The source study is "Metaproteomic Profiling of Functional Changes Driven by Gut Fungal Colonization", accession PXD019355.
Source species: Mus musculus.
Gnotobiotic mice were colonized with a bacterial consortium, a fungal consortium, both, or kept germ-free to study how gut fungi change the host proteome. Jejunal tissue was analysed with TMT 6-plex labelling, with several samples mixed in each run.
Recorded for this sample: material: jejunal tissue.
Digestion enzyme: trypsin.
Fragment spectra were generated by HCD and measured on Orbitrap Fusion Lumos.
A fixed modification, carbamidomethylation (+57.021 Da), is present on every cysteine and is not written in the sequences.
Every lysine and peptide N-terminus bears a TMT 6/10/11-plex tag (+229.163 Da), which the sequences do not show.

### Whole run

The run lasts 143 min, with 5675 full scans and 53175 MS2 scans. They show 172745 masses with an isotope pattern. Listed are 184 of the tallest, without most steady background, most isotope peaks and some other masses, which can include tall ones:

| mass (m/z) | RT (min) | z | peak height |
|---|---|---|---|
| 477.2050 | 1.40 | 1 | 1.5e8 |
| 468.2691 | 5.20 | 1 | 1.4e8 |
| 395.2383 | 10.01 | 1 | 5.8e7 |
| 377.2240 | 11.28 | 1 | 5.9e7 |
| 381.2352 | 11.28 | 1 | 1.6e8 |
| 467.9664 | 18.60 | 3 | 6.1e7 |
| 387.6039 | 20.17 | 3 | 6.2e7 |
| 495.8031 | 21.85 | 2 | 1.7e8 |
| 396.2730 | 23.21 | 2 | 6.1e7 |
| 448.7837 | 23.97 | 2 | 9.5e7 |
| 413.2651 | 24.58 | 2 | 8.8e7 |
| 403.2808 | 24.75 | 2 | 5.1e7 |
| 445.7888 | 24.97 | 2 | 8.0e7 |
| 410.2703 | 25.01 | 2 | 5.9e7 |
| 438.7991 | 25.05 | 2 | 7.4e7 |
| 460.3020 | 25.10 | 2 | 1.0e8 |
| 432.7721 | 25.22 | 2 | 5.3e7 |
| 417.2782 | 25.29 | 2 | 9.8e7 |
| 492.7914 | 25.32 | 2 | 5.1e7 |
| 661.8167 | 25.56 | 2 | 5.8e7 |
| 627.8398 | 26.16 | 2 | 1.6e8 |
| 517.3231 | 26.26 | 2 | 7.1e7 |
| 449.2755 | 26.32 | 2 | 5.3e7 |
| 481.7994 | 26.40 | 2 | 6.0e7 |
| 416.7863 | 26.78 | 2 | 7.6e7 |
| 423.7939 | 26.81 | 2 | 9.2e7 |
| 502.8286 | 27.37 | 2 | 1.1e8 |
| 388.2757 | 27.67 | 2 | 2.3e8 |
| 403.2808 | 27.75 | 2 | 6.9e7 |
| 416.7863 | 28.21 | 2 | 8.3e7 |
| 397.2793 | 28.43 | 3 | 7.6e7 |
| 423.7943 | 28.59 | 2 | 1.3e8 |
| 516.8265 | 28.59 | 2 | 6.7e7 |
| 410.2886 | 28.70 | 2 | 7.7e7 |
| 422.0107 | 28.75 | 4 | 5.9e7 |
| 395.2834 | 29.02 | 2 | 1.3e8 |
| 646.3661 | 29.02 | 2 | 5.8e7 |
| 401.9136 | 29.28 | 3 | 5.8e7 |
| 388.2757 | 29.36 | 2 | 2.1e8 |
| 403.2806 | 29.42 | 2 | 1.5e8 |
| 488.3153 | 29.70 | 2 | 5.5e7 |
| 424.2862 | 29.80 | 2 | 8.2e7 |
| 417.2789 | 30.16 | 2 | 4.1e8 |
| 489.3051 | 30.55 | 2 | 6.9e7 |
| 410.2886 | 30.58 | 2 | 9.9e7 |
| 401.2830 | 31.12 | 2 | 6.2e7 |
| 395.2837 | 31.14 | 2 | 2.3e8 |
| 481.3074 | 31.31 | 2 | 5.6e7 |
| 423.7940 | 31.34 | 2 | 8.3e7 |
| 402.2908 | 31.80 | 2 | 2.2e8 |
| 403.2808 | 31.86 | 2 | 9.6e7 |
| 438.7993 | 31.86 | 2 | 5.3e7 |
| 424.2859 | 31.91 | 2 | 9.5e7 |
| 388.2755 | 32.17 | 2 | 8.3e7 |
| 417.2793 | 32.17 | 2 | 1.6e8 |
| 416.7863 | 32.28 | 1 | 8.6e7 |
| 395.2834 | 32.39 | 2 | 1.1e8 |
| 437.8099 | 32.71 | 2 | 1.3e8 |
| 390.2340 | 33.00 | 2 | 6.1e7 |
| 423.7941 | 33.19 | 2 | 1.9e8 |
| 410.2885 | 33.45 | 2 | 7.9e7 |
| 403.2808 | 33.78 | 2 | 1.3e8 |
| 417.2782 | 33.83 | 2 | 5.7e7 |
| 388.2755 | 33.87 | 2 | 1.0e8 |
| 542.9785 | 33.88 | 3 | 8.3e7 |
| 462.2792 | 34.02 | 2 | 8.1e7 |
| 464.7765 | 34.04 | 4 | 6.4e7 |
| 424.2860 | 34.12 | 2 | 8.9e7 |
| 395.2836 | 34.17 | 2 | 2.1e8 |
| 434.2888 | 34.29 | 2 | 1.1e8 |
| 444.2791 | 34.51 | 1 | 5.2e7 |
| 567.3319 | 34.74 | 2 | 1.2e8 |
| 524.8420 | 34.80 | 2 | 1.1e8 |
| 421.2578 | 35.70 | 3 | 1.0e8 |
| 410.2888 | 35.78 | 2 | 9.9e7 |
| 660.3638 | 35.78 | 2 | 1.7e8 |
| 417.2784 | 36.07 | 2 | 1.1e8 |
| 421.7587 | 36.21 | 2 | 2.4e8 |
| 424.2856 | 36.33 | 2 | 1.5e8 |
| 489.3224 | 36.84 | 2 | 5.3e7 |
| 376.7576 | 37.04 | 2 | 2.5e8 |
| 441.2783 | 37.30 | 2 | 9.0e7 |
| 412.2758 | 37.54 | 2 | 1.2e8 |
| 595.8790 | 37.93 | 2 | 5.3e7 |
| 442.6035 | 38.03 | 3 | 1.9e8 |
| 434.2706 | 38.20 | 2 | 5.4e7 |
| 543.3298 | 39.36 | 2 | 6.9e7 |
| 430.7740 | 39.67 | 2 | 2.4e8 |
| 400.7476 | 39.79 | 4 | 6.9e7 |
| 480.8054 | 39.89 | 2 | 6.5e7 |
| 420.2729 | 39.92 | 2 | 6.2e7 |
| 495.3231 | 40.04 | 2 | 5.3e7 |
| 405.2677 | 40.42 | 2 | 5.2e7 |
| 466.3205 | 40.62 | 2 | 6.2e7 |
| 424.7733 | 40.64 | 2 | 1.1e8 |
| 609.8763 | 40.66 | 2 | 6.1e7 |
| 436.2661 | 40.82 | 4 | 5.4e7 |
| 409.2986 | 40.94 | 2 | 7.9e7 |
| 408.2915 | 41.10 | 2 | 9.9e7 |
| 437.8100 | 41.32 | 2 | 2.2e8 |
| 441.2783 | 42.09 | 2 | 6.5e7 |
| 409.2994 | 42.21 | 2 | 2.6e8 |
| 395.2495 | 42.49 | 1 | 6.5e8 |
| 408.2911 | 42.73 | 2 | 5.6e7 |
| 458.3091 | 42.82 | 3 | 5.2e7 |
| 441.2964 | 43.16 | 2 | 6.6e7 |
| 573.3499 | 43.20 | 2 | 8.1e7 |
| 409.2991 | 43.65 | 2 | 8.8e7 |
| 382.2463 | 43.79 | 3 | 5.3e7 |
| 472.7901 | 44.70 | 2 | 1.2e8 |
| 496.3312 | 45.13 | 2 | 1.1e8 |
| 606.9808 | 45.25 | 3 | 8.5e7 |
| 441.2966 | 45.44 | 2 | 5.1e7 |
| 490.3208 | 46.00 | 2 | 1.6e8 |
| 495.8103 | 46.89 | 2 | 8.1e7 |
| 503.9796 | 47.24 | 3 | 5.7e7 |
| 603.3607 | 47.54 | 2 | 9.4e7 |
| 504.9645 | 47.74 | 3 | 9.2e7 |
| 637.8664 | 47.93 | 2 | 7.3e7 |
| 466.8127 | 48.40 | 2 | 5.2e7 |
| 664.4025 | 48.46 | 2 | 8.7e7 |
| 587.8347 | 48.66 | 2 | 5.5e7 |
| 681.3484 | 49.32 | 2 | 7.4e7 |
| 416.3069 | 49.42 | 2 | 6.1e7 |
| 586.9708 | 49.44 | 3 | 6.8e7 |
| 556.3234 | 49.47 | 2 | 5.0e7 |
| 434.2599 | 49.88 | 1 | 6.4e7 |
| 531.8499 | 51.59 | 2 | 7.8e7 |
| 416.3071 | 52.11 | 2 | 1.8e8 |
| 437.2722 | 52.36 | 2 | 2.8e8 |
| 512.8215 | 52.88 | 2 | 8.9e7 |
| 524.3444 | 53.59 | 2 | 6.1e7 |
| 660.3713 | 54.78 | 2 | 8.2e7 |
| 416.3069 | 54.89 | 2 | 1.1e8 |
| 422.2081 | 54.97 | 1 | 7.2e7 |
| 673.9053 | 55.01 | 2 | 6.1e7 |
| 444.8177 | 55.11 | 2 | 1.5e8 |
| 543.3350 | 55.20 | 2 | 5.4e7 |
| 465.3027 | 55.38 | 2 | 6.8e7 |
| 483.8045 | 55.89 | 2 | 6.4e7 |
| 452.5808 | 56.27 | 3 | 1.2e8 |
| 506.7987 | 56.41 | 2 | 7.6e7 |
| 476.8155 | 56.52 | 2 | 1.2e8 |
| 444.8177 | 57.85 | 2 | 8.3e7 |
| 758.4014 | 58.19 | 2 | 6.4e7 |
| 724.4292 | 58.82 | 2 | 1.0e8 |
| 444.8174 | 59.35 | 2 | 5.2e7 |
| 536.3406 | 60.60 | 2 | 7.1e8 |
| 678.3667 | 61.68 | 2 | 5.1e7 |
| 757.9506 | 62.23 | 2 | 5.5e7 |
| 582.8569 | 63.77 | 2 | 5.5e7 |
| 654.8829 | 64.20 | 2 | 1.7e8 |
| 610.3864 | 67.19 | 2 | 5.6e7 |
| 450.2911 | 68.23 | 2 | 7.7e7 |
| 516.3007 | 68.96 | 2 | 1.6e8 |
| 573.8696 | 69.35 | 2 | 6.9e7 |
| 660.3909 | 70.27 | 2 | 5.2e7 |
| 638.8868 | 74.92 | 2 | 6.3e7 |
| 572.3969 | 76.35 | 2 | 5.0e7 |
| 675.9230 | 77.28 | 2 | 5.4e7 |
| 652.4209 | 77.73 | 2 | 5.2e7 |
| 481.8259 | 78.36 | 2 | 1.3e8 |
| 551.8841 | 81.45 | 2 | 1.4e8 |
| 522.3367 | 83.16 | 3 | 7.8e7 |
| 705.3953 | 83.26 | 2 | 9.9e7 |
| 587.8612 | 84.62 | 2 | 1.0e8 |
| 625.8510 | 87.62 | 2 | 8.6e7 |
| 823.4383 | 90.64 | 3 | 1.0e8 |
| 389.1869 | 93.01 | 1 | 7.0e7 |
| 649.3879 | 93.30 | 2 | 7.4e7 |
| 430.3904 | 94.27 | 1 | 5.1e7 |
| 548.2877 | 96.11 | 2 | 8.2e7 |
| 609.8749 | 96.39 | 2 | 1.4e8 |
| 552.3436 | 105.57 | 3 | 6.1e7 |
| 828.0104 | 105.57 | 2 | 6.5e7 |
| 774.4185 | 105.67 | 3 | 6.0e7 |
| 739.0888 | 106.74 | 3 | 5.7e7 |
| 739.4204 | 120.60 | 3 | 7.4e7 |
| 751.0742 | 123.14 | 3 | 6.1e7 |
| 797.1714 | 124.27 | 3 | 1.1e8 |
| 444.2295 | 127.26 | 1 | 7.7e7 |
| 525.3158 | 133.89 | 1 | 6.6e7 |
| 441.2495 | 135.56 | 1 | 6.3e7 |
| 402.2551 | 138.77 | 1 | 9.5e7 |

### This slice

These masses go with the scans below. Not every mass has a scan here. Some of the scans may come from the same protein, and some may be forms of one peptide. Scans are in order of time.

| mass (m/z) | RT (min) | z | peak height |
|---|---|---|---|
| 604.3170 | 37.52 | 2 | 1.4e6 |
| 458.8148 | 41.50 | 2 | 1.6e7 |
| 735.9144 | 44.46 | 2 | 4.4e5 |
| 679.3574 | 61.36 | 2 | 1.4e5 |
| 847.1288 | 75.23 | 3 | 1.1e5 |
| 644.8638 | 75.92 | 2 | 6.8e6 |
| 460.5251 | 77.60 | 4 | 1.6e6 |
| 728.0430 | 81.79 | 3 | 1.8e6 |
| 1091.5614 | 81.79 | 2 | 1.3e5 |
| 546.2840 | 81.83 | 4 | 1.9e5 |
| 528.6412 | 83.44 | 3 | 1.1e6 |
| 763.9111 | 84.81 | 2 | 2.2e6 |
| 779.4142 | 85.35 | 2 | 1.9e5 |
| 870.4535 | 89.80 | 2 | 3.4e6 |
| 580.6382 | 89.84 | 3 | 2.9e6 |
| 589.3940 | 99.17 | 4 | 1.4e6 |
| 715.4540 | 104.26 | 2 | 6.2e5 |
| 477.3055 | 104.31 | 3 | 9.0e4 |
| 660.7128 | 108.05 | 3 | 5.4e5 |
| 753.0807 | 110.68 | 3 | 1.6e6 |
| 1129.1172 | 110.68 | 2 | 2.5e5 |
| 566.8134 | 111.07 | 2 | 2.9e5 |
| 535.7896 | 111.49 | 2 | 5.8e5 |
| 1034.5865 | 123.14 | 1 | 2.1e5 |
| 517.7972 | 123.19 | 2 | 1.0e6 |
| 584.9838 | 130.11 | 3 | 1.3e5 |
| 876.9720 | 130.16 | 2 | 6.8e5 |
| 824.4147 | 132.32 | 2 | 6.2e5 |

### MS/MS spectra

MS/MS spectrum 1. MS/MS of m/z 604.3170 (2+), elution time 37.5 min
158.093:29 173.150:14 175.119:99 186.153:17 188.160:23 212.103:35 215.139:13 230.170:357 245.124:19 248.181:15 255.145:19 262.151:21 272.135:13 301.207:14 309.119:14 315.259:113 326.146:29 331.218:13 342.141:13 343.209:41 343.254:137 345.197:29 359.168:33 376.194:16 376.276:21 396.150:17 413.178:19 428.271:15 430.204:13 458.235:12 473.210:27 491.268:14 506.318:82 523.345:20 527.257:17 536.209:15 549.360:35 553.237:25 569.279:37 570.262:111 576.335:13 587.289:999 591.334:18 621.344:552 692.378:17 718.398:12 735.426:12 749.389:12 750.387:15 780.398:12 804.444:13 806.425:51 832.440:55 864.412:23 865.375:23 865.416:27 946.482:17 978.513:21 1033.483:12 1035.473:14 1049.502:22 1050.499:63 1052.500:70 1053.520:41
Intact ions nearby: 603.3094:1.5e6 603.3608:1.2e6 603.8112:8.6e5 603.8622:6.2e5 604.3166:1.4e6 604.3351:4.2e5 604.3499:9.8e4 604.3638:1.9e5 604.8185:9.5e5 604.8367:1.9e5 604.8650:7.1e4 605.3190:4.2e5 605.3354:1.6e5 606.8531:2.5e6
Ion assignments:
y1-NH3 158.093
y1 175.119
int. PN 212.103
whole tag 230.170
y2-NH3 245.124
y2 262.151
a1 315.259
int. PNN 326.146
b1 343.254
y3-NH3 359.168
y3 376.194
int. PNNS 413.178
y4-NH3 473.210
b2 506.318
y5-H2O 569.279
y5-NH3 570.262
y5 587.289
b3 621.344
b4 718.398
a5 804.444
b5 832.440
y7 865.375
b6 946.482
Candidate peptides: {"IYDPNNSR": "99%"}
Source protein: Sucrase-isomaltase, intestinal (Mgam, A0A571BF69)

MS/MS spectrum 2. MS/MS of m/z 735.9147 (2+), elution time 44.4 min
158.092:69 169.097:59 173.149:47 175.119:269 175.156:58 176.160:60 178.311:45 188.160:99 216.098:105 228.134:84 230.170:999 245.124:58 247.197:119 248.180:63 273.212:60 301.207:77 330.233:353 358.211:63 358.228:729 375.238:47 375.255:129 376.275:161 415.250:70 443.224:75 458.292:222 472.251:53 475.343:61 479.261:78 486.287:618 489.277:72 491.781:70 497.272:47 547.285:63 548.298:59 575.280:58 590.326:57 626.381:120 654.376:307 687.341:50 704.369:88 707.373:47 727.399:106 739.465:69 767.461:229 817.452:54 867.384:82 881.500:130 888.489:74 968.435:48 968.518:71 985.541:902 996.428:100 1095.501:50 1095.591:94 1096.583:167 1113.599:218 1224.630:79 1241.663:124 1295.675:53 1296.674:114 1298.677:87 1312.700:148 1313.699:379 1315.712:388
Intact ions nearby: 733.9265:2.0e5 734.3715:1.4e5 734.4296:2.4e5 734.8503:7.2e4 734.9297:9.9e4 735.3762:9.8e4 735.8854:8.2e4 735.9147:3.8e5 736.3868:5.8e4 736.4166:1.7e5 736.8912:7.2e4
Ion assignments:
y1-NH3 158.092
int. PA 169.097
y1 175.119
int. NT 216.098
int. LN 228.134
whole tag 230.170
y2-NH3 245.124
a1 330.233
y3-NH3 358.211
b1 358.228
y3 375.238
int. LNTN 443.224
a2 458.292
y4-NH3 472.251
b2 486.287
y4 489.277
int. PALNT 497.272
y10-H2O^2 548.298
y5 590.326
a4 626.381
b4 654.376
y6-NH3 687.341
y6 704.369
precursor-NH3^2 727.399
a5 739.465
b5 767.461
y7 817.452
b6 881.500
y8 888.489
y9-NH3 968.518
y9 985.541
y10-H2O 1095.591
y10 1113.599
Candidate peptides: {"QQPALNTNLSR": "99%"}
Source protein: Sucrase-isomaltase, intestinal (Mgam, A0A571BF69)

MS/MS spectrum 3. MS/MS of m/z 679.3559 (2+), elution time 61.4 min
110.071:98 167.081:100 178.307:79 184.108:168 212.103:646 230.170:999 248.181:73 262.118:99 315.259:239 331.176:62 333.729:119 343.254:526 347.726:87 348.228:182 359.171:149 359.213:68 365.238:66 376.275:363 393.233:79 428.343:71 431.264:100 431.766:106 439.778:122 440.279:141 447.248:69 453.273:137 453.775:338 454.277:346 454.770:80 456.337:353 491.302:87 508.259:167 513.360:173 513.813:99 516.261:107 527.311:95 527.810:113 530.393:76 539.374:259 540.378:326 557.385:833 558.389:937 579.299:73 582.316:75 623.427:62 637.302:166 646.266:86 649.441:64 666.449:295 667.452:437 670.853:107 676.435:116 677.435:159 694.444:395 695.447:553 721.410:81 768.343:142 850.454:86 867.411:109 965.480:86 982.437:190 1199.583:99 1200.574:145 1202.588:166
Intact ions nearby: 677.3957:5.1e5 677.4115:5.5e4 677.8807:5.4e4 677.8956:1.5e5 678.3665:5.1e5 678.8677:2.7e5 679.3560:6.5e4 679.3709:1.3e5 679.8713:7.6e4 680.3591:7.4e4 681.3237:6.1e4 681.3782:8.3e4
Ion assignments:
whole tag 230.170
a1 365.238
y1 376.275
b1 393.233
y2 491.302
b2 508.259
b3 637.302
y4 721.410
b4 768.343
y5 850.454
b5 867.411
y6 965.480
b6 982.437
Candidate peptides: {"YDEMVDK": "85%"}
Source protein: Sucrase-isomaltase, intestinal (Mgam, A0A571BF69)

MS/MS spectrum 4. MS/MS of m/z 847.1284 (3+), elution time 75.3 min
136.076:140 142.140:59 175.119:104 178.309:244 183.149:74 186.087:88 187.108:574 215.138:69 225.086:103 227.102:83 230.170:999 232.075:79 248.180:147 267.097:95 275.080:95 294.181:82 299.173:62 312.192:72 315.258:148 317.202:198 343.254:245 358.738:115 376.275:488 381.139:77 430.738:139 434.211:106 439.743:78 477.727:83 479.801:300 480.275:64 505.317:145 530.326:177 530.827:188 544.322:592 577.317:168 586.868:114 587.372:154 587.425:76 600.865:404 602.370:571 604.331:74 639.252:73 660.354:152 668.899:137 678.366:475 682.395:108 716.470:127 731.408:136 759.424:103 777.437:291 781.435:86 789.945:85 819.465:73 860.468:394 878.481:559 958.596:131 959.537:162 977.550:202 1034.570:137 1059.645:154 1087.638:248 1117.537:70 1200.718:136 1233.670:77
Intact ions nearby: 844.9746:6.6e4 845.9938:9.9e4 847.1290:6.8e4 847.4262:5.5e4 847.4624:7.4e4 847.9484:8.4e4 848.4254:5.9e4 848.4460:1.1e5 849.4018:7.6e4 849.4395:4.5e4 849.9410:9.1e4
Ion assignments:
imm(Y) 136.076
whole tag 230.170
b2^2 358.738
y1 376.275
b4^2 479.801
y2 505.317
b5^2 544.322
b1 587.425
b6^2 600.865
y3 602.370
b7^2 682.395
b2 716.470
y4 731.408
b9-NH3^2 781.435
b9^2 789.945
b4 958.596
a5 1059.645
b5 1087.638
b6 1200.718
Candidate peptides: {"KEIEELYTNTEEPEK": "99%"}
Source protein: Sucrase-isomaltase, intestinal (Mgam, A0A571BF69)

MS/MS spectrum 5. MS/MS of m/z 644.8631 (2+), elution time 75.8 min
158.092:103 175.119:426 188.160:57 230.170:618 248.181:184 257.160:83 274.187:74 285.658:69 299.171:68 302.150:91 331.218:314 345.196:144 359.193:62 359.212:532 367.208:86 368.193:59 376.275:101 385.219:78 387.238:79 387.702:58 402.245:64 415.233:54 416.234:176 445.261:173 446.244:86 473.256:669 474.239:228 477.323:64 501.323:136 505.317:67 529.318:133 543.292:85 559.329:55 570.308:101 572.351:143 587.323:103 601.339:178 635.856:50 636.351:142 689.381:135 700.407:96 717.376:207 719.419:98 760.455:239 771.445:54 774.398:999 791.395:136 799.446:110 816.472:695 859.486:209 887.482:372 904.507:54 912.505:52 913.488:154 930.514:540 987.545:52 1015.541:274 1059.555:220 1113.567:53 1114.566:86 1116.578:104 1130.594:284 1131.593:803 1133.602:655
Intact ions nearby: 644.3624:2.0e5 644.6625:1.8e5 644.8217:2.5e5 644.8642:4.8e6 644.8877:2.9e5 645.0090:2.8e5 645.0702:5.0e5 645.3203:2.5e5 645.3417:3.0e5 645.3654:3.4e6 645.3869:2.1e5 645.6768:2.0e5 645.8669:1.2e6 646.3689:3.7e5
Ion assignments:
y1-NH3 158.092
y1 175.119
whole tag 230.170
y2-NH3 257.160
y2 274.187
int. GIQ 299.171
int. PFG 302.150
a1 331.218
b1 359.212
y3-NH3 385.219
y3 402.245
int. PFGI 415.233
a2 445.261
b2 473.256
int. PFGIQ 543.292
b3 570.308
y5 572.351
precursor-H2O^2 635.856
precursor-NH3^2 636.351
a4 689.381
b4 717.376
y6 719.419
b5 774.398
y7-NH3 799.446
y7 816.472
a6 859.486
b6 887.482
y8-NH3 913.488
y8 930.514
a7 987.545
b7 1015.541
Candidate peptides: {"ENPFGIQVR": "99%"}
Source protein: Sucrase-isomaltase, intestinal (Mgam, A0A571BF69)

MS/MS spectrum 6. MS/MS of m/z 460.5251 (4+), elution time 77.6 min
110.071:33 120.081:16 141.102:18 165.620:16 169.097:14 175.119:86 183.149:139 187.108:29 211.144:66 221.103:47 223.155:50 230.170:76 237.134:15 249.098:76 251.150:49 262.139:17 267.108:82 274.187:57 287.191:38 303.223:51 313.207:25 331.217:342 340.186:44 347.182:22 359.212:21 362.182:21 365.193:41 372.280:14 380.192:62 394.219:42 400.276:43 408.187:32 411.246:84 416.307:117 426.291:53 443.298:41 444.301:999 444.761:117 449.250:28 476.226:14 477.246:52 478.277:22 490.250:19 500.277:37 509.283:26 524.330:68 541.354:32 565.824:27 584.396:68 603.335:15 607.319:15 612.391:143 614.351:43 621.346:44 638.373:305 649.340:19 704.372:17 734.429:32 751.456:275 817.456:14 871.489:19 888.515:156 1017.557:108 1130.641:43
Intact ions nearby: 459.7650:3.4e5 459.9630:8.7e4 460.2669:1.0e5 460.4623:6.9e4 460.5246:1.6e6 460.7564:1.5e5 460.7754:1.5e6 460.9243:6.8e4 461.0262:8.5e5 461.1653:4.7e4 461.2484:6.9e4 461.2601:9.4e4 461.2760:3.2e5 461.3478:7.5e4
Ion assignments:
imm(H) 110.071
int. PA-CO 141.102
int. PA 169.097
y1 175.119
int. LP-CO 183.149
int. LP 211.144
int. HI-CO 223.155
whole tag 230.170
int. HV 237.134
int. EH-H2O 249.098
int. HI 251.150
int. EH 267.108
y2 274.187
a1 303.223
b1 331.217
int. PLE 340.186
int. LEH-H2O 362.182
int. HIN 365.193
int. LEH 380.192
y3-NH3 394.219
y3 411.246
a2 416.307
b2-H2O 426.291
b2 444.301
y7^2 444.761
int. PLEH 477.246
int. HINL 478.277
y8-H2O^2 500.277
y8^2 509.283
y4 524.330
b3 541.354
y9^2 565.824
a4 584.396
b4 612.391
y10^2 614.351
y5-NH3 621.346
y5 638.373
int. PLEHIN 704.372
y6-NH3 734.429
y6 751.456
y7-NH3 871.489
y7 888.515
y8 1017.557
y9 1130.641
Candidate peptides: {"TLPAPLEHINLHVR": "99%"}
Source protein: Sucrase-isomaltase, intestinal (Mgam, A0A571BF69)

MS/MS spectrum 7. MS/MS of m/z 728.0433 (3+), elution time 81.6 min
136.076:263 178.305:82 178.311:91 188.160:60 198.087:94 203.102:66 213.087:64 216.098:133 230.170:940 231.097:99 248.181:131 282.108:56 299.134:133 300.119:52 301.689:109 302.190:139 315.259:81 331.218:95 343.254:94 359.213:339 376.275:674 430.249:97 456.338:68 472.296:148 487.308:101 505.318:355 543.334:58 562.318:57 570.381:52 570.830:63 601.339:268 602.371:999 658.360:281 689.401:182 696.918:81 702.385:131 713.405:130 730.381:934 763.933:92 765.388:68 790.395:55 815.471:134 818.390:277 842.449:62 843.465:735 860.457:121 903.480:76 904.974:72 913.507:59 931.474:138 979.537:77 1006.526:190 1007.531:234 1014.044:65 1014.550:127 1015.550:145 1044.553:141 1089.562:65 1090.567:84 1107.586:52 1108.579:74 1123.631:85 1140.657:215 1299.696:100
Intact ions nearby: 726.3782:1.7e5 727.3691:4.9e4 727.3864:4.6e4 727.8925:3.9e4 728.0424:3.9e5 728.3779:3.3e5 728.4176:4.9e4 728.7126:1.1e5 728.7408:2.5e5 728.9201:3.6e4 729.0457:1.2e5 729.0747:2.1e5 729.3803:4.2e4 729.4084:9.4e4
Compared with scan 4, the neutral mass is about 357.26 Da lighter. Shared peaks include that scan's y1, y2 and y3. Moved by the same mass: scan 4's b2 to 359.213 (b1 here), b4 to 601.339 (b3 here), b5 to 730.381 (b4 here), b6 to 843.465 (b5 here).
Ion assignments:
imm(Y) 136.076
int. TN-H2O 198.087
int. TE-CO 203.102
int. TE-H2O 213.087
int. TN 216.098
whole tag 230.170
int. TE 231.097
y3^2 301.689
a1 331.218
b1 359.213
y1 376.275
b2 472.296
y2-H2O 487.308
y2 505.318
b3 601.339
y3 602.371
a4 702.385
y4-H2O 713.405
b4 730.381
a5 815.471
y5-H2O 842.449
b5 843.465
y5 860.457
b6 1006.526
b6 13C 1007.531
b7-H2O 1089.562
b7-H2O 13C 1090.567
b7 1107.586
Candidate peptides: {"EIEELYTNTEEPEK": "99%"}
Source protein: Sucrase-isomaltase, intestinal (Mgam, A0A571BF69)

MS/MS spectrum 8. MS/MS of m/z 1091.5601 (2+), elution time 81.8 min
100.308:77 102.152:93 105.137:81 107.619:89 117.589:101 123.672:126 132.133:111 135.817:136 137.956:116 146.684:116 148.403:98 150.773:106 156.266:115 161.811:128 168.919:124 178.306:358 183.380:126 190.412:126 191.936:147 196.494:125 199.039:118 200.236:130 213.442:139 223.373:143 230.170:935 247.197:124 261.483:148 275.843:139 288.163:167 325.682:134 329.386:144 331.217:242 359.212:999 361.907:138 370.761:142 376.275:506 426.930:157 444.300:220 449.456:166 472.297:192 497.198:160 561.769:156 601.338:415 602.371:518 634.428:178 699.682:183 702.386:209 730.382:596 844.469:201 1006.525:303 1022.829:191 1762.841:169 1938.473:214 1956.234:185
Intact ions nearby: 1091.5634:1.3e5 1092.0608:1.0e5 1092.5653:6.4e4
Same neutral mass as scan 7, at another charge and at about the same time. The peaks in common include scan 7's b1, b2, b3, b4, b6, y1 and y3.
Ion assignments:
whole tag 230.170
a1 331.217
b1 359.212
y1 376.275
a2 444.300
b2 472.297
b3 601.338
y3 602.371
a4 702.386
b4 730.382
b6 1006.525
Candidate peptides: {"EIEELYTNTEEPEK": "99%"}
Source protein: Sucrase-isomaltase, intestinal (Mgam, A0A571BF69)

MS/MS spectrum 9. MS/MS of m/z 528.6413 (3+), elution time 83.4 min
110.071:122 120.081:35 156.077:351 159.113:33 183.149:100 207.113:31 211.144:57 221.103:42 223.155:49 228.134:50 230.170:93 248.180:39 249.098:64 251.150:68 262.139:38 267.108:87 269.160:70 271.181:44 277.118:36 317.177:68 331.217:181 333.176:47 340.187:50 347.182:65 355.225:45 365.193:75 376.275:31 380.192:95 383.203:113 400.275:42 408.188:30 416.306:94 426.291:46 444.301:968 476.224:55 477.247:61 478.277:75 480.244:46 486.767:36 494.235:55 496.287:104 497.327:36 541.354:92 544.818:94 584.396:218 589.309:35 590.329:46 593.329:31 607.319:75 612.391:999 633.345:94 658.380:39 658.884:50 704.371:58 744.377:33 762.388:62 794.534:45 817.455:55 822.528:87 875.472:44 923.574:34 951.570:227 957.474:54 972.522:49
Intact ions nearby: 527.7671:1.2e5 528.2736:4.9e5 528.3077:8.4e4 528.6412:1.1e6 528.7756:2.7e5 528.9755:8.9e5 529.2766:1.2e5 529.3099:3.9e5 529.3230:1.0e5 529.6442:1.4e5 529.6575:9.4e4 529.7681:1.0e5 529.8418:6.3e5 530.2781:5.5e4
Against scan 6, this peptide measures about 255.17 Da lighter. Recurring here: scan 6's b1, b2, b3 and b4. Shifted by that mass: that scan's y3 to 156.077 (y1 here), y4 to 269.160 (y2 here), y5 to 383.203 (y3 here), y6 to 496.287 (y4 here), y7 to 633.345 (y5 here).
Ion assignments:
imm(H) 110.071
y1 156.077
int. LP-CO 183.149
int. LP 211.144
int. IN 228.134
whole tag 230.170
int. EH-H2O 249.098
y2-H2O 251.150
int. EH 267.108
y2 269.160
y5^2 317.177
b1 331.217
int. PLE 340.187
y3-H2O 365.193
int. LEH 380.192
y3 383.203
a2 416.306
b2-H2O 426.291
b2 444.301
int. PLEH 477.247
y4-H2O 478.277
y8^2 486.767
int. EHIN 494.235
y4 496.287
b3 541.354
b8^2 544.818
a4 584.396
int. PLEHI 590.329
b4 612.391
y5 633.345
b10^2 658.380
b10^2 13C 658.884
int. PLEHIN 704.371
y6-H2O 744.377
y6 762.388
a6 794.534
b6 822.528
y7 875.472
a7 923.574
b7 951.570
y8 972.522
Candidate peptides: {"TLPAPLEHINLH": "99%"}
Source protein: Sucrase-isomaltase, intestinal (Mgam, A0A571BF69)

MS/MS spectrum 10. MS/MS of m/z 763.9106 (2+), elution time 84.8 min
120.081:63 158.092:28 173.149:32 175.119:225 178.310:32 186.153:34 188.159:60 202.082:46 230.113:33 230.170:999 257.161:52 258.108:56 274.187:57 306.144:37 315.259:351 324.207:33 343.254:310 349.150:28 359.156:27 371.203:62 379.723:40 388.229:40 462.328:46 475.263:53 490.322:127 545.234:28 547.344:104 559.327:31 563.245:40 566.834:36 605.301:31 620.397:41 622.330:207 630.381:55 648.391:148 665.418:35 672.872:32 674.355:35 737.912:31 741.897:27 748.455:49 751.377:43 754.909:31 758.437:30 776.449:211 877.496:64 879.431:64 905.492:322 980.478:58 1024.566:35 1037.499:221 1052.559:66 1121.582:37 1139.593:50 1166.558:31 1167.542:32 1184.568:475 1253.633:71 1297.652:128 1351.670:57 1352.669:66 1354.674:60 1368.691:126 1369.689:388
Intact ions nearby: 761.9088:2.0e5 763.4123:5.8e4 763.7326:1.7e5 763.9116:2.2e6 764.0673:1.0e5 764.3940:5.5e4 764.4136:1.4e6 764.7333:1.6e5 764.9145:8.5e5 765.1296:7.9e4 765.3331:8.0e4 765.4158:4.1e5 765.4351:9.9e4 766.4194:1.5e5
Ion assignments:
imm(F) 120.081
y1-NH3 158.092
y1 175.119
int. SN 202.082
int. TQ 230.113
whole tag 230.170
y2-NH3 257.161
int. QE 258.108
y2 274.187
int. FGT 306.144
a1 315.259
b1 343.254
int. FSN 349.150
int. TQE 359.156
y3-NH3 371.203
y3 388.229
a2 462.328
y4 475.263
b2 490.322
b3 547.344
y5-NH3 605.301
a4 620.397
y5 622.330
b4-H2O 630.381
b4 648.391
a5 748.455
y6 751.377
precursor-H2O^2 754.909
b5-H2O 758.437
b5 776.449
a6 877.496
y7 879.431
b6 905.492
y8 980.478
a7 1024.566
y9 1037.499
b7 1052.559
b8-H2O 1121.582
b8 1139.593
y10-H2O 1166.558
y10-NH3 1167.542
y10 1184.568
b9 1253.633
Candidate peptides: {"IFGTQEFSNVR": "99%"}
Source protein: Sucrase-isomaltase, intestinal (Mgam, A0A571BF69)

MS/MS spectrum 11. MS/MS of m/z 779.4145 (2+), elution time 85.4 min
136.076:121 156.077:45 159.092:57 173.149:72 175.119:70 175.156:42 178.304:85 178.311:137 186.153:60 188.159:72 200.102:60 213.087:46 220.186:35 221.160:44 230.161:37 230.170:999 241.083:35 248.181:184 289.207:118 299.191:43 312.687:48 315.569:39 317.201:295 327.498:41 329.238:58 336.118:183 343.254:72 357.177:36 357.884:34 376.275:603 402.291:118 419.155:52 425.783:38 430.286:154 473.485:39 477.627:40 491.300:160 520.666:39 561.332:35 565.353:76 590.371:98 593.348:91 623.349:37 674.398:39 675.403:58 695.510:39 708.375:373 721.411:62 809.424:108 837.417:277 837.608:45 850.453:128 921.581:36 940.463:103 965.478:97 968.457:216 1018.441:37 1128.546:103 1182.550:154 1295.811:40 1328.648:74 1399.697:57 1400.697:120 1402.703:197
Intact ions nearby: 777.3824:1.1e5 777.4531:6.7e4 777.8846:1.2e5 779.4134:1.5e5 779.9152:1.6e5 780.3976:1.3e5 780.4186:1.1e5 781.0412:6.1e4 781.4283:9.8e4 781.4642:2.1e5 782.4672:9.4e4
Relative to scan 3, the neutral mass is about 200.12 Da heavier. The peaks in common include that scan's y1, y2, y4, y5 and y6. Moved by the same mass: scan 3's b1 to 593.348 (b3 here), b2 to 708.375 (b4 here), b3 to 837.417 (b5 here), b4 to 968.457 (b6 here), b6 to 1182.550 (b8 here).
Ion assignments:
imm(Y) 136.076
whole tag 230.170
a1 289.207
b1 317.201
y1 376.275
a2 402.291
b2 430.286
y2 491.300
a3 565.353
y3 590.371
b3 593.348
b4 708.375
y4 721.411
a5 809.424
b5 837.417
y5 850.453
a6 940.463
y6 965.478
b6 968.457
y7 1128.546
b8 1182.550
Candidate peptides: {"SLYDEMVDK": "99%"}
Source protein: Sucrase-isomaltase, intestinal (Mgam, A0A571BF69)

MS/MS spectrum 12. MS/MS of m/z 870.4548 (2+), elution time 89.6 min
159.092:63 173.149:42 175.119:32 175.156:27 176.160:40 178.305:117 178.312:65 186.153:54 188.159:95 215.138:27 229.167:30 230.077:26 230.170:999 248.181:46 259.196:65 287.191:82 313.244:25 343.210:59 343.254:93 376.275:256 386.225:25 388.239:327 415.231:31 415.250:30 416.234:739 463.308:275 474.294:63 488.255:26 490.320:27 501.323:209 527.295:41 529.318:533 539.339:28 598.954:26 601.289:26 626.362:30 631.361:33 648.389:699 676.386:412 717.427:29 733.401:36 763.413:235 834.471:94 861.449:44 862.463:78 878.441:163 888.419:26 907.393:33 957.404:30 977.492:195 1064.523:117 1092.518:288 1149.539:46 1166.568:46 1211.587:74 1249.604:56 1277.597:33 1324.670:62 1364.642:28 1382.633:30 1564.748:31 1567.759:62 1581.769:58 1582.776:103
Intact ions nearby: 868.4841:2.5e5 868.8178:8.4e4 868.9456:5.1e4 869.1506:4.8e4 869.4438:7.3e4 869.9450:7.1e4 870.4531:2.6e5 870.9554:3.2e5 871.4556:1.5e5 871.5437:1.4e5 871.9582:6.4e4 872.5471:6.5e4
Ion assignments:
imm(W) 159.092
whole tag 230.170
a1 259.196
b1 287.191
y1 376.275
a2 388.239
b2 416.234
y2 463.308
a3 501.323
b3 529.318
y4-NH3 631.361
y4 648.389
b4 676.386
y5 763.413
a5 834.471
precursor-H2O^2 861.449
b5 862.463
y6 878.441
b6 977.492
y7 1064.523
b7 1092.518
b8 1149.539
y8 1211.587
a9 1249.604
b9 1277.597
y9 1324.670
b10 1364.642
Candidate peptides: {"GELFWDDGQSK": "99%"}
Source protein: Sucrase-isomaltase, intestinal (Mgam, A0A571BF69)

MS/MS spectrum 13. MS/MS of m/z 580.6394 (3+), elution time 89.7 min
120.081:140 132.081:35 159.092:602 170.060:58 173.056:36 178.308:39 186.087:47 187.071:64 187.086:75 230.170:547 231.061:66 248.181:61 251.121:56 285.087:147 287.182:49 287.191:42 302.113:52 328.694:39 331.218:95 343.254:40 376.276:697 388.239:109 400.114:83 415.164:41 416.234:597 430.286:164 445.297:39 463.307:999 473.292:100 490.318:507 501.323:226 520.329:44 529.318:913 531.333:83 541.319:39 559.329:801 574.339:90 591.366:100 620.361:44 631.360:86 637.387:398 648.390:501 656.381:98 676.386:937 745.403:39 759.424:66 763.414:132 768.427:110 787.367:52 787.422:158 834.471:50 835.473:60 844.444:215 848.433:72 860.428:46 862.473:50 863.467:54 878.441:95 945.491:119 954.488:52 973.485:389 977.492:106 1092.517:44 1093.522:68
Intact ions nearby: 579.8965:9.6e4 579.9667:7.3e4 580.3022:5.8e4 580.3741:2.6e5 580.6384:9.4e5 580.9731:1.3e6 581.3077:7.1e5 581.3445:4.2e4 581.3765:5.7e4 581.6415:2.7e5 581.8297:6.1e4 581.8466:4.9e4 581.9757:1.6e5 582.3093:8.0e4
Same neutral mass as scan 12, in a different charge state and at about the same time. Recurring here: that scan's b5, b6, b7, y1, y2, y4, y5 and y6.
Ion assignments:
imm(F) 120.081
imm(W) 159.092
int. DG 173.056
int. GQ 186.087
whole tag 230.170
int. DD 231.061
y3-H2O^2 287.182
b1 287.191
int. WD 302.113
y1 376.276
a2 388.239
b2 416.234
y2-H2O 445.297
y2 463.307
a3 501.323
b3 529.318
y3-NH3 574.339
y3 591.366
y4-NH3 631.360
y4 648.390
b4 676.386
y5-H2O 745.403
y5 763.414
a5 834.471
y6-H2O 860.428
b5 862.473
y6 878.441
b6 977.492
b7 1092.517
Candidate peptides: {"GELFWDDGQSK": "99%"}
Source protein: Sucrase-isomaltase, intestinal (Mgam, A0A571BF69)

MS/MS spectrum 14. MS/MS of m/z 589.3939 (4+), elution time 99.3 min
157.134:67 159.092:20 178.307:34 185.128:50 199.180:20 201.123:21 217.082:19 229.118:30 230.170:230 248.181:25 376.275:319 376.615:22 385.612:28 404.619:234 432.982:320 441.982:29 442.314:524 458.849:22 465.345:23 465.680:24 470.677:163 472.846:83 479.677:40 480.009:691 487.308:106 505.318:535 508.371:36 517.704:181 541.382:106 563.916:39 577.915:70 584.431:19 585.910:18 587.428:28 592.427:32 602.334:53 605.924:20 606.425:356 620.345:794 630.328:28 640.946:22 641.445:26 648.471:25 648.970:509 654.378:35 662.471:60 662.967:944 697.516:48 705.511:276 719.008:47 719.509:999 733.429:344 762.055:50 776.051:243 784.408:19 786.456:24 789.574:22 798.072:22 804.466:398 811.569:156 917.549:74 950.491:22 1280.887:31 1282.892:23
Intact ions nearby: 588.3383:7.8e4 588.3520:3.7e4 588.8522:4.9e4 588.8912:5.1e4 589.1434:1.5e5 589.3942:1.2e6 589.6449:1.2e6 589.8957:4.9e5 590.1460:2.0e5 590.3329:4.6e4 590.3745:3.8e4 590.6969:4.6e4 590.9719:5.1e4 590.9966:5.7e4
Ion assignments:
int. IA-CO 157.134
int. IA 185.128
int. LD-CO 201.123
int. LD 229.118
whole tag 230.170
y1 376.275
b4^3 385.612
b5^3 404.619
b6^3 442.314
b2^2 472.846
b7^3 480.009
y2-H2O 487.308
y2 505.318
b8^3 517.704
b9^3 541.382
b4^2 577.915
b1 587.428
y3-H2O 602.334
b5^2 606.425
y3 620.345
b6^2 662.967
b7^2 719.509
y4 733.429
b8^2 776.051
y5-H2O 786.456
y5 804.466
b9^2 811.569
y6 917.549
Candidate peptides: {"KKPLGLLIALDEK": "99%"}
Source protein: Sucrase-isomaltase, intestinal (Mgam, A0A571BF69)

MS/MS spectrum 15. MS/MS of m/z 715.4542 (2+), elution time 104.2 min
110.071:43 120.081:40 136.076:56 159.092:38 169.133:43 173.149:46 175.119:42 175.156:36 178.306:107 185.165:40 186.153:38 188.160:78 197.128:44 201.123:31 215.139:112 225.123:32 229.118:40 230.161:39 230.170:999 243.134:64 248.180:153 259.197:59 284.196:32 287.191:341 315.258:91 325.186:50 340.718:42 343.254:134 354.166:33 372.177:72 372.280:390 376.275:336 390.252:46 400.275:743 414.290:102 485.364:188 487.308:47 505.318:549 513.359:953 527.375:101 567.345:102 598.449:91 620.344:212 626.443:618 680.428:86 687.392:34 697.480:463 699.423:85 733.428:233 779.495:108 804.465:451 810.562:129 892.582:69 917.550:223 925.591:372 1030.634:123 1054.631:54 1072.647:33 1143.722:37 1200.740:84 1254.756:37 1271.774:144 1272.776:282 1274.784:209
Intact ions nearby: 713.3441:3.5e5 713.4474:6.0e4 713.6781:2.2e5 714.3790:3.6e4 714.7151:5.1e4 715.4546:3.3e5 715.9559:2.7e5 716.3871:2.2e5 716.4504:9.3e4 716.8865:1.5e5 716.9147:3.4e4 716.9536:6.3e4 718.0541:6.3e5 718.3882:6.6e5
Compared with scan 14, this peptide measures about 924.65 Da lighter. Shared peaks include scan 14's y1, y2, y3, y4, y5 and y6.
Ion assignments:
int. LD-CO 201.123
int. LD 229.118
whole tag 230.170
a1 259.197
b1 287.191
a2 372.280
y1 376.275
b2 400.275
a3 485.364
y2-H2O 487.308
y2 505.318
b3 513.359
a4 598.449
y3 620.344
b4 626.443
b5 697.480
y4 733.428
y5 804.465
b6 810.562
y6 917.550
b7 925.591
y7 1030.634
b8 1054.631
y8 1143.722
Candidate peptides: {"GLLIALDEK": "99%"}
Source protein: Sucrase-isomaltase, intestinal (Mgam, A0A571BF69)

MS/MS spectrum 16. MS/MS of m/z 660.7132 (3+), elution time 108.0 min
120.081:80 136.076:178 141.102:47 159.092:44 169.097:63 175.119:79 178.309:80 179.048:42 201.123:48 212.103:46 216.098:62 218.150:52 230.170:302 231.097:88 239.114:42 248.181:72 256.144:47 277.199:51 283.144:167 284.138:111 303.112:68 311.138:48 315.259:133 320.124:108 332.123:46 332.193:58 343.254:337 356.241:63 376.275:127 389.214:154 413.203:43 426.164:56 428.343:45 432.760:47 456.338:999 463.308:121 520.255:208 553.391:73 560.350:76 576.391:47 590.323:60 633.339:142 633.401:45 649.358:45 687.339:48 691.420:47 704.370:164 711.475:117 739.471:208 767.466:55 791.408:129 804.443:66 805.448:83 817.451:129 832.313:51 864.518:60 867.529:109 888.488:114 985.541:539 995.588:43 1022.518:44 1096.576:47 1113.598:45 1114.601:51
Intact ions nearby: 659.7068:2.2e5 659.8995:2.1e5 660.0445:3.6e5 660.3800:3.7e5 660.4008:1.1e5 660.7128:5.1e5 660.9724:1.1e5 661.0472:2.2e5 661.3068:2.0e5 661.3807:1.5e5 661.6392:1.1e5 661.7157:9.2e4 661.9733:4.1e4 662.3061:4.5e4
Relative to scan 2, this peptide measures about 509.30 Da heavier. The peaks in common include that scan's y1, y5, y6, y7, y8, y9 and y10. Shifted by that mass: that scan's b1 to 867.529 (b5 here), b2 to 995.588 (b6 here).
Ion assignments:
int. PA-CO 141.102
imm(W) 159.092
int. PA 169.097
y1 175.119
int. LS 201.123
int. NT 216.098
whole tag 230.170
int. PW-CO 256.144
int. PW 284.138
a1 315.259
b1 343.254
a2 428.343
b2 456.338
b3 553.391
y5 590.323
y6-NH3 687.339
y6 704.370
a4 711.475
b4 739.471
y7 817.451
b5 867.529
y8 888.488
y9 985.541
b6 995.588
y10-NH3 1096.576
y10 1113.598
y10 13C 1114.601
Candidate peptides: {"ILPWQQPALNTNLSR": "99%"}
Source protein: Sucrase-isomaltase, intestinal (Mgam, A0A571BF69)

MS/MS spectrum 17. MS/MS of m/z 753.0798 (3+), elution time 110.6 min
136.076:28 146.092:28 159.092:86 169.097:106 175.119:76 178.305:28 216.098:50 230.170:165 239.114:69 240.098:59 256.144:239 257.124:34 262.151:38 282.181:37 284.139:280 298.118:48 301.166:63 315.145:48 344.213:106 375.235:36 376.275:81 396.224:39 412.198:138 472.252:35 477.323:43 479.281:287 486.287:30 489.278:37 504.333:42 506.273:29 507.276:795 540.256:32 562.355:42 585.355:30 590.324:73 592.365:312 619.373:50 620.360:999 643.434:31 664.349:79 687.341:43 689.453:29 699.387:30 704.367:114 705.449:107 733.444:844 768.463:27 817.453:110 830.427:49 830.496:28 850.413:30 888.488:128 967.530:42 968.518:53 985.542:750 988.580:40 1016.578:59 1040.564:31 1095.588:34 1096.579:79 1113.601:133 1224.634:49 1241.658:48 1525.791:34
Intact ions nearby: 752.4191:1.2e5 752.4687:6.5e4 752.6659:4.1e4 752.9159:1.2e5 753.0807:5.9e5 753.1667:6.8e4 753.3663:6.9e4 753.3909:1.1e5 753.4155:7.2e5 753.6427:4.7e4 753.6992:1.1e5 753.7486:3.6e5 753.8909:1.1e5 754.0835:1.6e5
Against scan 16, the neutral mass is about 277.10 Da heavier. Shared peaks include that scan's y1, y5, y6, y7, y8, y9 and y10. Shifted by that mass: that scan's b1 to 620.360 (b4 here), b2 to 733.444 (b5 here), b3 to 830.496 (b6 here), b4 to 1016.578 (b7 here).
Ion assignments:
imm(Y) 136.076
imm(W) 159.092
int. PA 169.097
y1 175.119
int. NT 216.098
whole tag 230.170
int. PW-CO 256.144
int. QQ 257.124
y2 262.151
int. PAL 282.181
int. PW 284.139
int. WQ 315.145
b2 344.213
y3 375.235
int. PALN 396.224
int. PWQ 412.198
y4-NH3 472.252
a3 479.281
y4 489.278
b3 507.276
int. PWQQ 540.256
y5 590.324
a4 592.365
b4 620.360
y6-NH3 687.341
y6 704.367
a5 705.449
b5 733.444
y7 817.453
b6 830.496
y8 888.488
y9-H2O 967.530
y9-NH3 968.518
y9 985.542
a7 988.580
b7 1016.578
y10-H2O 1095.588
y10-NH3 1096.579
y10 1113.601
y11-NH3 1224.634
y11 1241.658
Candidate peptides: {"GGYILPWQQPALNTNLSR": "99%"}
Source protein: Sucrase-isomaltase, intestinal (Mgam, A0A571BF69)

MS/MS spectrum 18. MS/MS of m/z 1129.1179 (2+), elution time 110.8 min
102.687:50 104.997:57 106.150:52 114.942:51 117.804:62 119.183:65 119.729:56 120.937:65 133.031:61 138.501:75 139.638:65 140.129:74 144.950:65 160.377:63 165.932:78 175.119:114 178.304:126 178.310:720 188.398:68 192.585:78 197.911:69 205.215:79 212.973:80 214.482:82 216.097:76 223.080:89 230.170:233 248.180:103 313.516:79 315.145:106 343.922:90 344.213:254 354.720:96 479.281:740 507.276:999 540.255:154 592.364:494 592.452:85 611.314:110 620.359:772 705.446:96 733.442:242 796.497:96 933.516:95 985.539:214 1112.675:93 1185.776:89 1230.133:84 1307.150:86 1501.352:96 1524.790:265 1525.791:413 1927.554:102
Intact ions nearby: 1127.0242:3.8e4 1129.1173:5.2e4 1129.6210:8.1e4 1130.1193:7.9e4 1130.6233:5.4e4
Same neutral mass as scan 17, in a different charge state and at about the same time. Shared peaks include scan 17's b2, b3, b4, b5, y1 and y9.
Ion assignments:
y1 175.119
int. NT 216.097
whole tag 230.170
int. WQ 315.145
b2 344.213
a3 479.281
b3 507.276
int. PWQQ 540.255
a4 592.364
int. PALNTN 611.314
b4 620.359
a5 705.446
b5 733.442
y9 985.539
y13 1524.790
y13 13C 1525.791
Candidate peptides: {"GGYILPWQQPALNTNLSR": "90%"}
Source protein: Sucrase-isomaltase, intestinal (Mgam, A0A571BF69)

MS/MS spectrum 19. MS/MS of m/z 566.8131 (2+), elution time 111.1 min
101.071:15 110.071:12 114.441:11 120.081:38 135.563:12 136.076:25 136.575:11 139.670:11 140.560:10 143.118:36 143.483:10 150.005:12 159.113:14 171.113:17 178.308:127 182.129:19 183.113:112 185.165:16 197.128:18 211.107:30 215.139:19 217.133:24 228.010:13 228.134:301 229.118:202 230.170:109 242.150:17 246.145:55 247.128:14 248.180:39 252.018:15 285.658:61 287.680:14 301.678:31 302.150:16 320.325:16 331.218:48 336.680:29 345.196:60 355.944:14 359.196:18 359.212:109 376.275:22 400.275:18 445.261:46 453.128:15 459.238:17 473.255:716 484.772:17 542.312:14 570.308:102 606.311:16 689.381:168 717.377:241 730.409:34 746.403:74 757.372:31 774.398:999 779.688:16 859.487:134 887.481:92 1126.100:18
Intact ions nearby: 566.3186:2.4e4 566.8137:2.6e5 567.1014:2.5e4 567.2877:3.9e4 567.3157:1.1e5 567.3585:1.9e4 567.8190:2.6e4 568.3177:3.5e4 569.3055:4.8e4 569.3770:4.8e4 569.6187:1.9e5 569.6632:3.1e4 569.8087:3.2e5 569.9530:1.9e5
Relative to scan 5, this peptide measures about 156.10 Da lighter. The peaks in common include scan 5's b1, b2, b3, b4, b5 and b6. Shifted by that mass: that scan's y3 to 246.145 (y2 here).
Ion assignments:
imm(Q) 101.071
imm(F) 120.081
int. GI-CO 143.118
int. GI 171.113
y2-H2O 228.134
y2-NH3 229.118
whole tag 230.170
int. IQ 242.150
y2 246.145
int. PFG 302.150
a1 331.218
b1 359.212
a2 445.261
b2 473.255
a3 542.312
b3 570.308
a4 689.381
b4 717.377
a5 746.403
b5-NH3 757.372
b5 774.398
a6 859.487
b6 887.481
Candidate peptides: {"ENPFGIQV": "99%"}
Source protein: Sucrase-isomaltase, intestinal (Mgam, A0A571BF69)

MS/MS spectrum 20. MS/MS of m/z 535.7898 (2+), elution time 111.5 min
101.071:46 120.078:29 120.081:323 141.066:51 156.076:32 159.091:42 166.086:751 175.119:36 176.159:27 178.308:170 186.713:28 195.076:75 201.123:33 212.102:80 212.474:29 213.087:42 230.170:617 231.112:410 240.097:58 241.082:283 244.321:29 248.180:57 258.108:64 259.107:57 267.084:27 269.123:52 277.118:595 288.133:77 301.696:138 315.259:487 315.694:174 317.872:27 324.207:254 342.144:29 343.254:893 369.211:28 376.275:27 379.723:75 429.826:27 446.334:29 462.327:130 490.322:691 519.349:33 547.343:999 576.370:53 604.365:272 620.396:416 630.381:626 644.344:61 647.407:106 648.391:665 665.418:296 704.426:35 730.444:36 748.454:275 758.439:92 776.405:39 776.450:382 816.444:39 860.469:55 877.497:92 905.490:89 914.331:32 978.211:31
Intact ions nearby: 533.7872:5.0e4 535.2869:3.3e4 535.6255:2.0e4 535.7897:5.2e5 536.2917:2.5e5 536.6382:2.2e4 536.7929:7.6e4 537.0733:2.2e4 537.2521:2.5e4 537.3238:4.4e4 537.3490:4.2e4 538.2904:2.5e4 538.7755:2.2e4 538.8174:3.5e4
Relative to scan 10, this peptide measures about 456.24 Da lighter. The peaks in common include scan 10's b1, b2, b3, b4, b5 and b6. Moved by the same mass: that scan's y5 to 166.086 (y1 here).
Ion assignments:
imm(Q) 101.071
imm(F) 120.081
y1 166.086
whole tag 230.170
int. QE-H2O 240.097
int. QE 258.108
y2-H2O 277.118
a1 315.259
b1 343.254
a2 462.327
b2 490.322
a3 519.349
b3 547.343
a4 620.396
b4-H2O 630.381
b4 648.391
a5 748.454
b5-H2O 758.439
b5 776.450
a6 877.497
b6 905.490
Candidate peptides: {"IFGTQEF": "98%"}
Source protein: Sucrase-isomaltase, intestinal (Mgam, A0A571BF69)

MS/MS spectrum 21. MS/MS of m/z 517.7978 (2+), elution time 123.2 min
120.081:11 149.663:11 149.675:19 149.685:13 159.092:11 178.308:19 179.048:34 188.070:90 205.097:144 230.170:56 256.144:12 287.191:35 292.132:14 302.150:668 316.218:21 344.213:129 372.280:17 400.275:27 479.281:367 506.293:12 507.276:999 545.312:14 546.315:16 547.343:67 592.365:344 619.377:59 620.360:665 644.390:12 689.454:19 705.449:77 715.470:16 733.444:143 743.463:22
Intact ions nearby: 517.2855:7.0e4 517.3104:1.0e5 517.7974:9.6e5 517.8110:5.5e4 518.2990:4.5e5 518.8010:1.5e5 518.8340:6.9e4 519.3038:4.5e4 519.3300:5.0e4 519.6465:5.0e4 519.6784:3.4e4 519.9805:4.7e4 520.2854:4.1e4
Relative to scan 17, the neutral mass is about 1222.64 Da lighter. Shared peaks include that scan's b2, b3, b4 and b5.
Ion assignments:
imm(W) 159.092
y1 205.097
whole tag 230.170
b1 287.191
y2 302.150
a2 316.218
b2 344.213
a3 479.281
b3 507.276
a4 592.365
b4 620.360
a5 705.449
b5 733.444
Candidate peptides: {"GGYILPW": "99%"}
Source protein: Sucrase-isomaltase, intestinal (Mgam, A0A571BF69)

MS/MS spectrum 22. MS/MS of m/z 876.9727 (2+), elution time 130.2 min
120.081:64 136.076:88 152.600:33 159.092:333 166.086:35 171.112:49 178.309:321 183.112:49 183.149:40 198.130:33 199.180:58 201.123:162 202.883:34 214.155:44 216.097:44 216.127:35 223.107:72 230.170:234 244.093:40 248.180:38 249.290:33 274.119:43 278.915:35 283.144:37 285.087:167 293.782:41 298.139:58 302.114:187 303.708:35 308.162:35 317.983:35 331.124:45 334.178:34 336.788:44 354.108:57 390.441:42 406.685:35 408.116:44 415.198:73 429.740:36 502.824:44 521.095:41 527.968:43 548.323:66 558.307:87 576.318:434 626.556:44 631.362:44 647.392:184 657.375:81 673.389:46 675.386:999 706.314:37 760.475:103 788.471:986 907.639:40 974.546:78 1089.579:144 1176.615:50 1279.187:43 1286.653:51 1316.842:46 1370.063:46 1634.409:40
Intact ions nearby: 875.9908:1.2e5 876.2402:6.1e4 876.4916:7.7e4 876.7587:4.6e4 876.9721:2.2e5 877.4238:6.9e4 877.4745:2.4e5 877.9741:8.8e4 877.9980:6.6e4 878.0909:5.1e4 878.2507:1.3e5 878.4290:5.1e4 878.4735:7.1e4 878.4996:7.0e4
Ion assignments:
imm(F) 120.081
imm(W) 159.092
y1 166.086
int. LG 171.112
int. TV-H2O 183.112
int. TV 201.123
int. SQ 216.097
y2 223.107
whole tag 230.170
int. WD-CO 274.119
int. WD 302.114
int. DSQ 331.124
int. IWD 415.198
a4 548.323
b4-H2O 558.307
b4 576.318
a5 647.392
b5-H2O 657.375
b5 675.386
a6 760.475
b6 788.471
b7 974.546
b8 1089.579
b9 1176.615
b10-H2O 1286.653
Candidate peptides: {"STGTVIWDSQLLGF": "99%"}
Source protein: Sucrase-isomaltase, intestinal (Mgam, A0A571BF69)

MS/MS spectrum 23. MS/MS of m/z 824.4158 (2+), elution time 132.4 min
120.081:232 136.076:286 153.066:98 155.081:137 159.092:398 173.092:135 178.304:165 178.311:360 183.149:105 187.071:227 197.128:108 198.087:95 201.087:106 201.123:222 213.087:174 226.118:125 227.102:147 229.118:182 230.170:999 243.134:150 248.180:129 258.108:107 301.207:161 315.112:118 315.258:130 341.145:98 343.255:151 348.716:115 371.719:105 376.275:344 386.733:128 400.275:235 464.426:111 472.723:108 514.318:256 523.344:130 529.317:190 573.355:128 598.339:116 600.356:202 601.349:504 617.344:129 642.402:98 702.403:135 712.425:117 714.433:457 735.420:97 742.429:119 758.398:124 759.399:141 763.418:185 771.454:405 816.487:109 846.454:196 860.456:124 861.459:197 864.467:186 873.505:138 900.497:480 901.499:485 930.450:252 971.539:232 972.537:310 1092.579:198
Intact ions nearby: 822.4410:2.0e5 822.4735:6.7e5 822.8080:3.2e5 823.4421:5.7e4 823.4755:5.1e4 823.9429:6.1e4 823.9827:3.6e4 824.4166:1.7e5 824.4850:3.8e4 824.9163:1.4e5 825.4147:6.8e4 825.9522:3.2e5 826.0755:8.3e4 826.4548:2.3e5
Ion assignments:
imm(F) 120.081
imm(Y) 136.076
imm(W) 159.092
whole tag 230.170
int. GEA 258.108
a1 315.258
b1 343.255
b2 400.275
b3 529.317
b4 600.356
a5 735.420
b5 763.418
b6-H2O 846.454
b6 864.467
b8 1092.579
Candidate peptides: {"LGEAYTVEWGFF": "80%"}
Source protein: Sucrase-isomaltase, intestinal (Mgam, A0A571BF69), if the peptide is right

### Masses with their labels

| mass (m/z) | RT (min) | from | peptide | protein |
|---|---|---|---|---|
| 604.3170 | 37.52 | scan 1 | IYDPNNSR | Mgam |
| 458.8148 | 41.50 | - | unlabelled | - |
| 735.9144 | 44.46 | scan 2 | QQPALNTNLSR | Mgam |
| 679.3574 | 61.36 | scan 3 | YDEMVDK | Mgam |
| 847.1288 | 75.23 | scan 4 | KEIEELYTNTEEPEK | Mgam |
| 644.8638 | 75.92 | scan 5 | ENPFGIQVR | Mgam |
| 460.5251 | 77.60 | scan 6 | TLPAPLEHINLHVR | Mgam |
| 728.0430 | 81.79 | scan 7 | EIEELYTNTEEPEK | Mgam |
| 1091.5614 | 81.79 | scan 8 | EIEELYTNTEEPEK | Mgam |
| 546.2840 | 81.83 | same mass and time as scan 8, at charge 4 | EIEELYTNTEEPEK | Mgam |
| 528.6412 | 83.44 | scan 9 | TLPAPLEHINLH | Mgam |
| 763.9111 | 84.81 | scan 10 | IFGTQEFSNVR | Mgam |
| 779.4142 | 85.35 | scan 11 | SLYDEMVDK | Mgam |
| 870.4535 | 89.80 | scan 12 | GELFWDDGQSK | Mgam |
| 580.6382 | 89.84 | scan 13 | GELFWDDGQSK | Mgam |
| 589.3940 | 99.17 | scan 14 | KKPLGLLIALDEK | Mgam |
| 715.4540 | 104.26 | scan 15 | GLLIALDEK | Mgam |
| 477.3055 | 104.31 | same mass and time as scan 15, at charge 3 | GLLIALDEK | Mgam |
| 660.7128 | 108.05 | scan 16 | ILPWQQPALNTNLSR | Mgam |
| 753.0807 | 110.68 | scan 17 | GGYILPWQQPALNTNLSR | Mgam |
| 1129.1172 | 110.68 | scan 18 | GGYILPWQQPALNTNLSR | Mgam |
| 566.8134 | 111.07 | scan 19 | ENPFGIQV | Mgam |
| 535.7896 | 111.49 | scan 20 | IFGTQEF | Mgam |
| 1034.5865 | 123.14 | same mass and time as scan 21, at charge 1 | GGYILPW | Mgam |
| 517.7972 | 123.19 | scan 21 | GGYILPW | Mgam |
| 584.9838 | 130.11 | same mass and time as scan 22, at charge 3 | STGTVIWDSQLLGF | Mgam |
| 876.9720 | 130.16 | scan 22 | STGTVIWDSQLLGF | Mgam |
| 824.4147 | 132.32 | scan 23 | LGEAYTVEWGFF (uncertain) | Mgam, if the peptide is right |

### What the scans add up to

- Scans 1, 2, 3, 4, 5, 6, 7, 8, 9, 10, 11, 12, 13, 14, 15, 16, 17, 18, 19, 20, 21 and 22: 19 peptides of Sucrase-isomaltase, intestinal (Mgam, A0A571BF69). These scans cover residues 1672-1716, 1721-1731, 1773-1783, 1923-1930, 1958-1966, 1969-1982, 2130-2138 and 2265-2279 of its 3616 residues. Scan 23 may belong here too.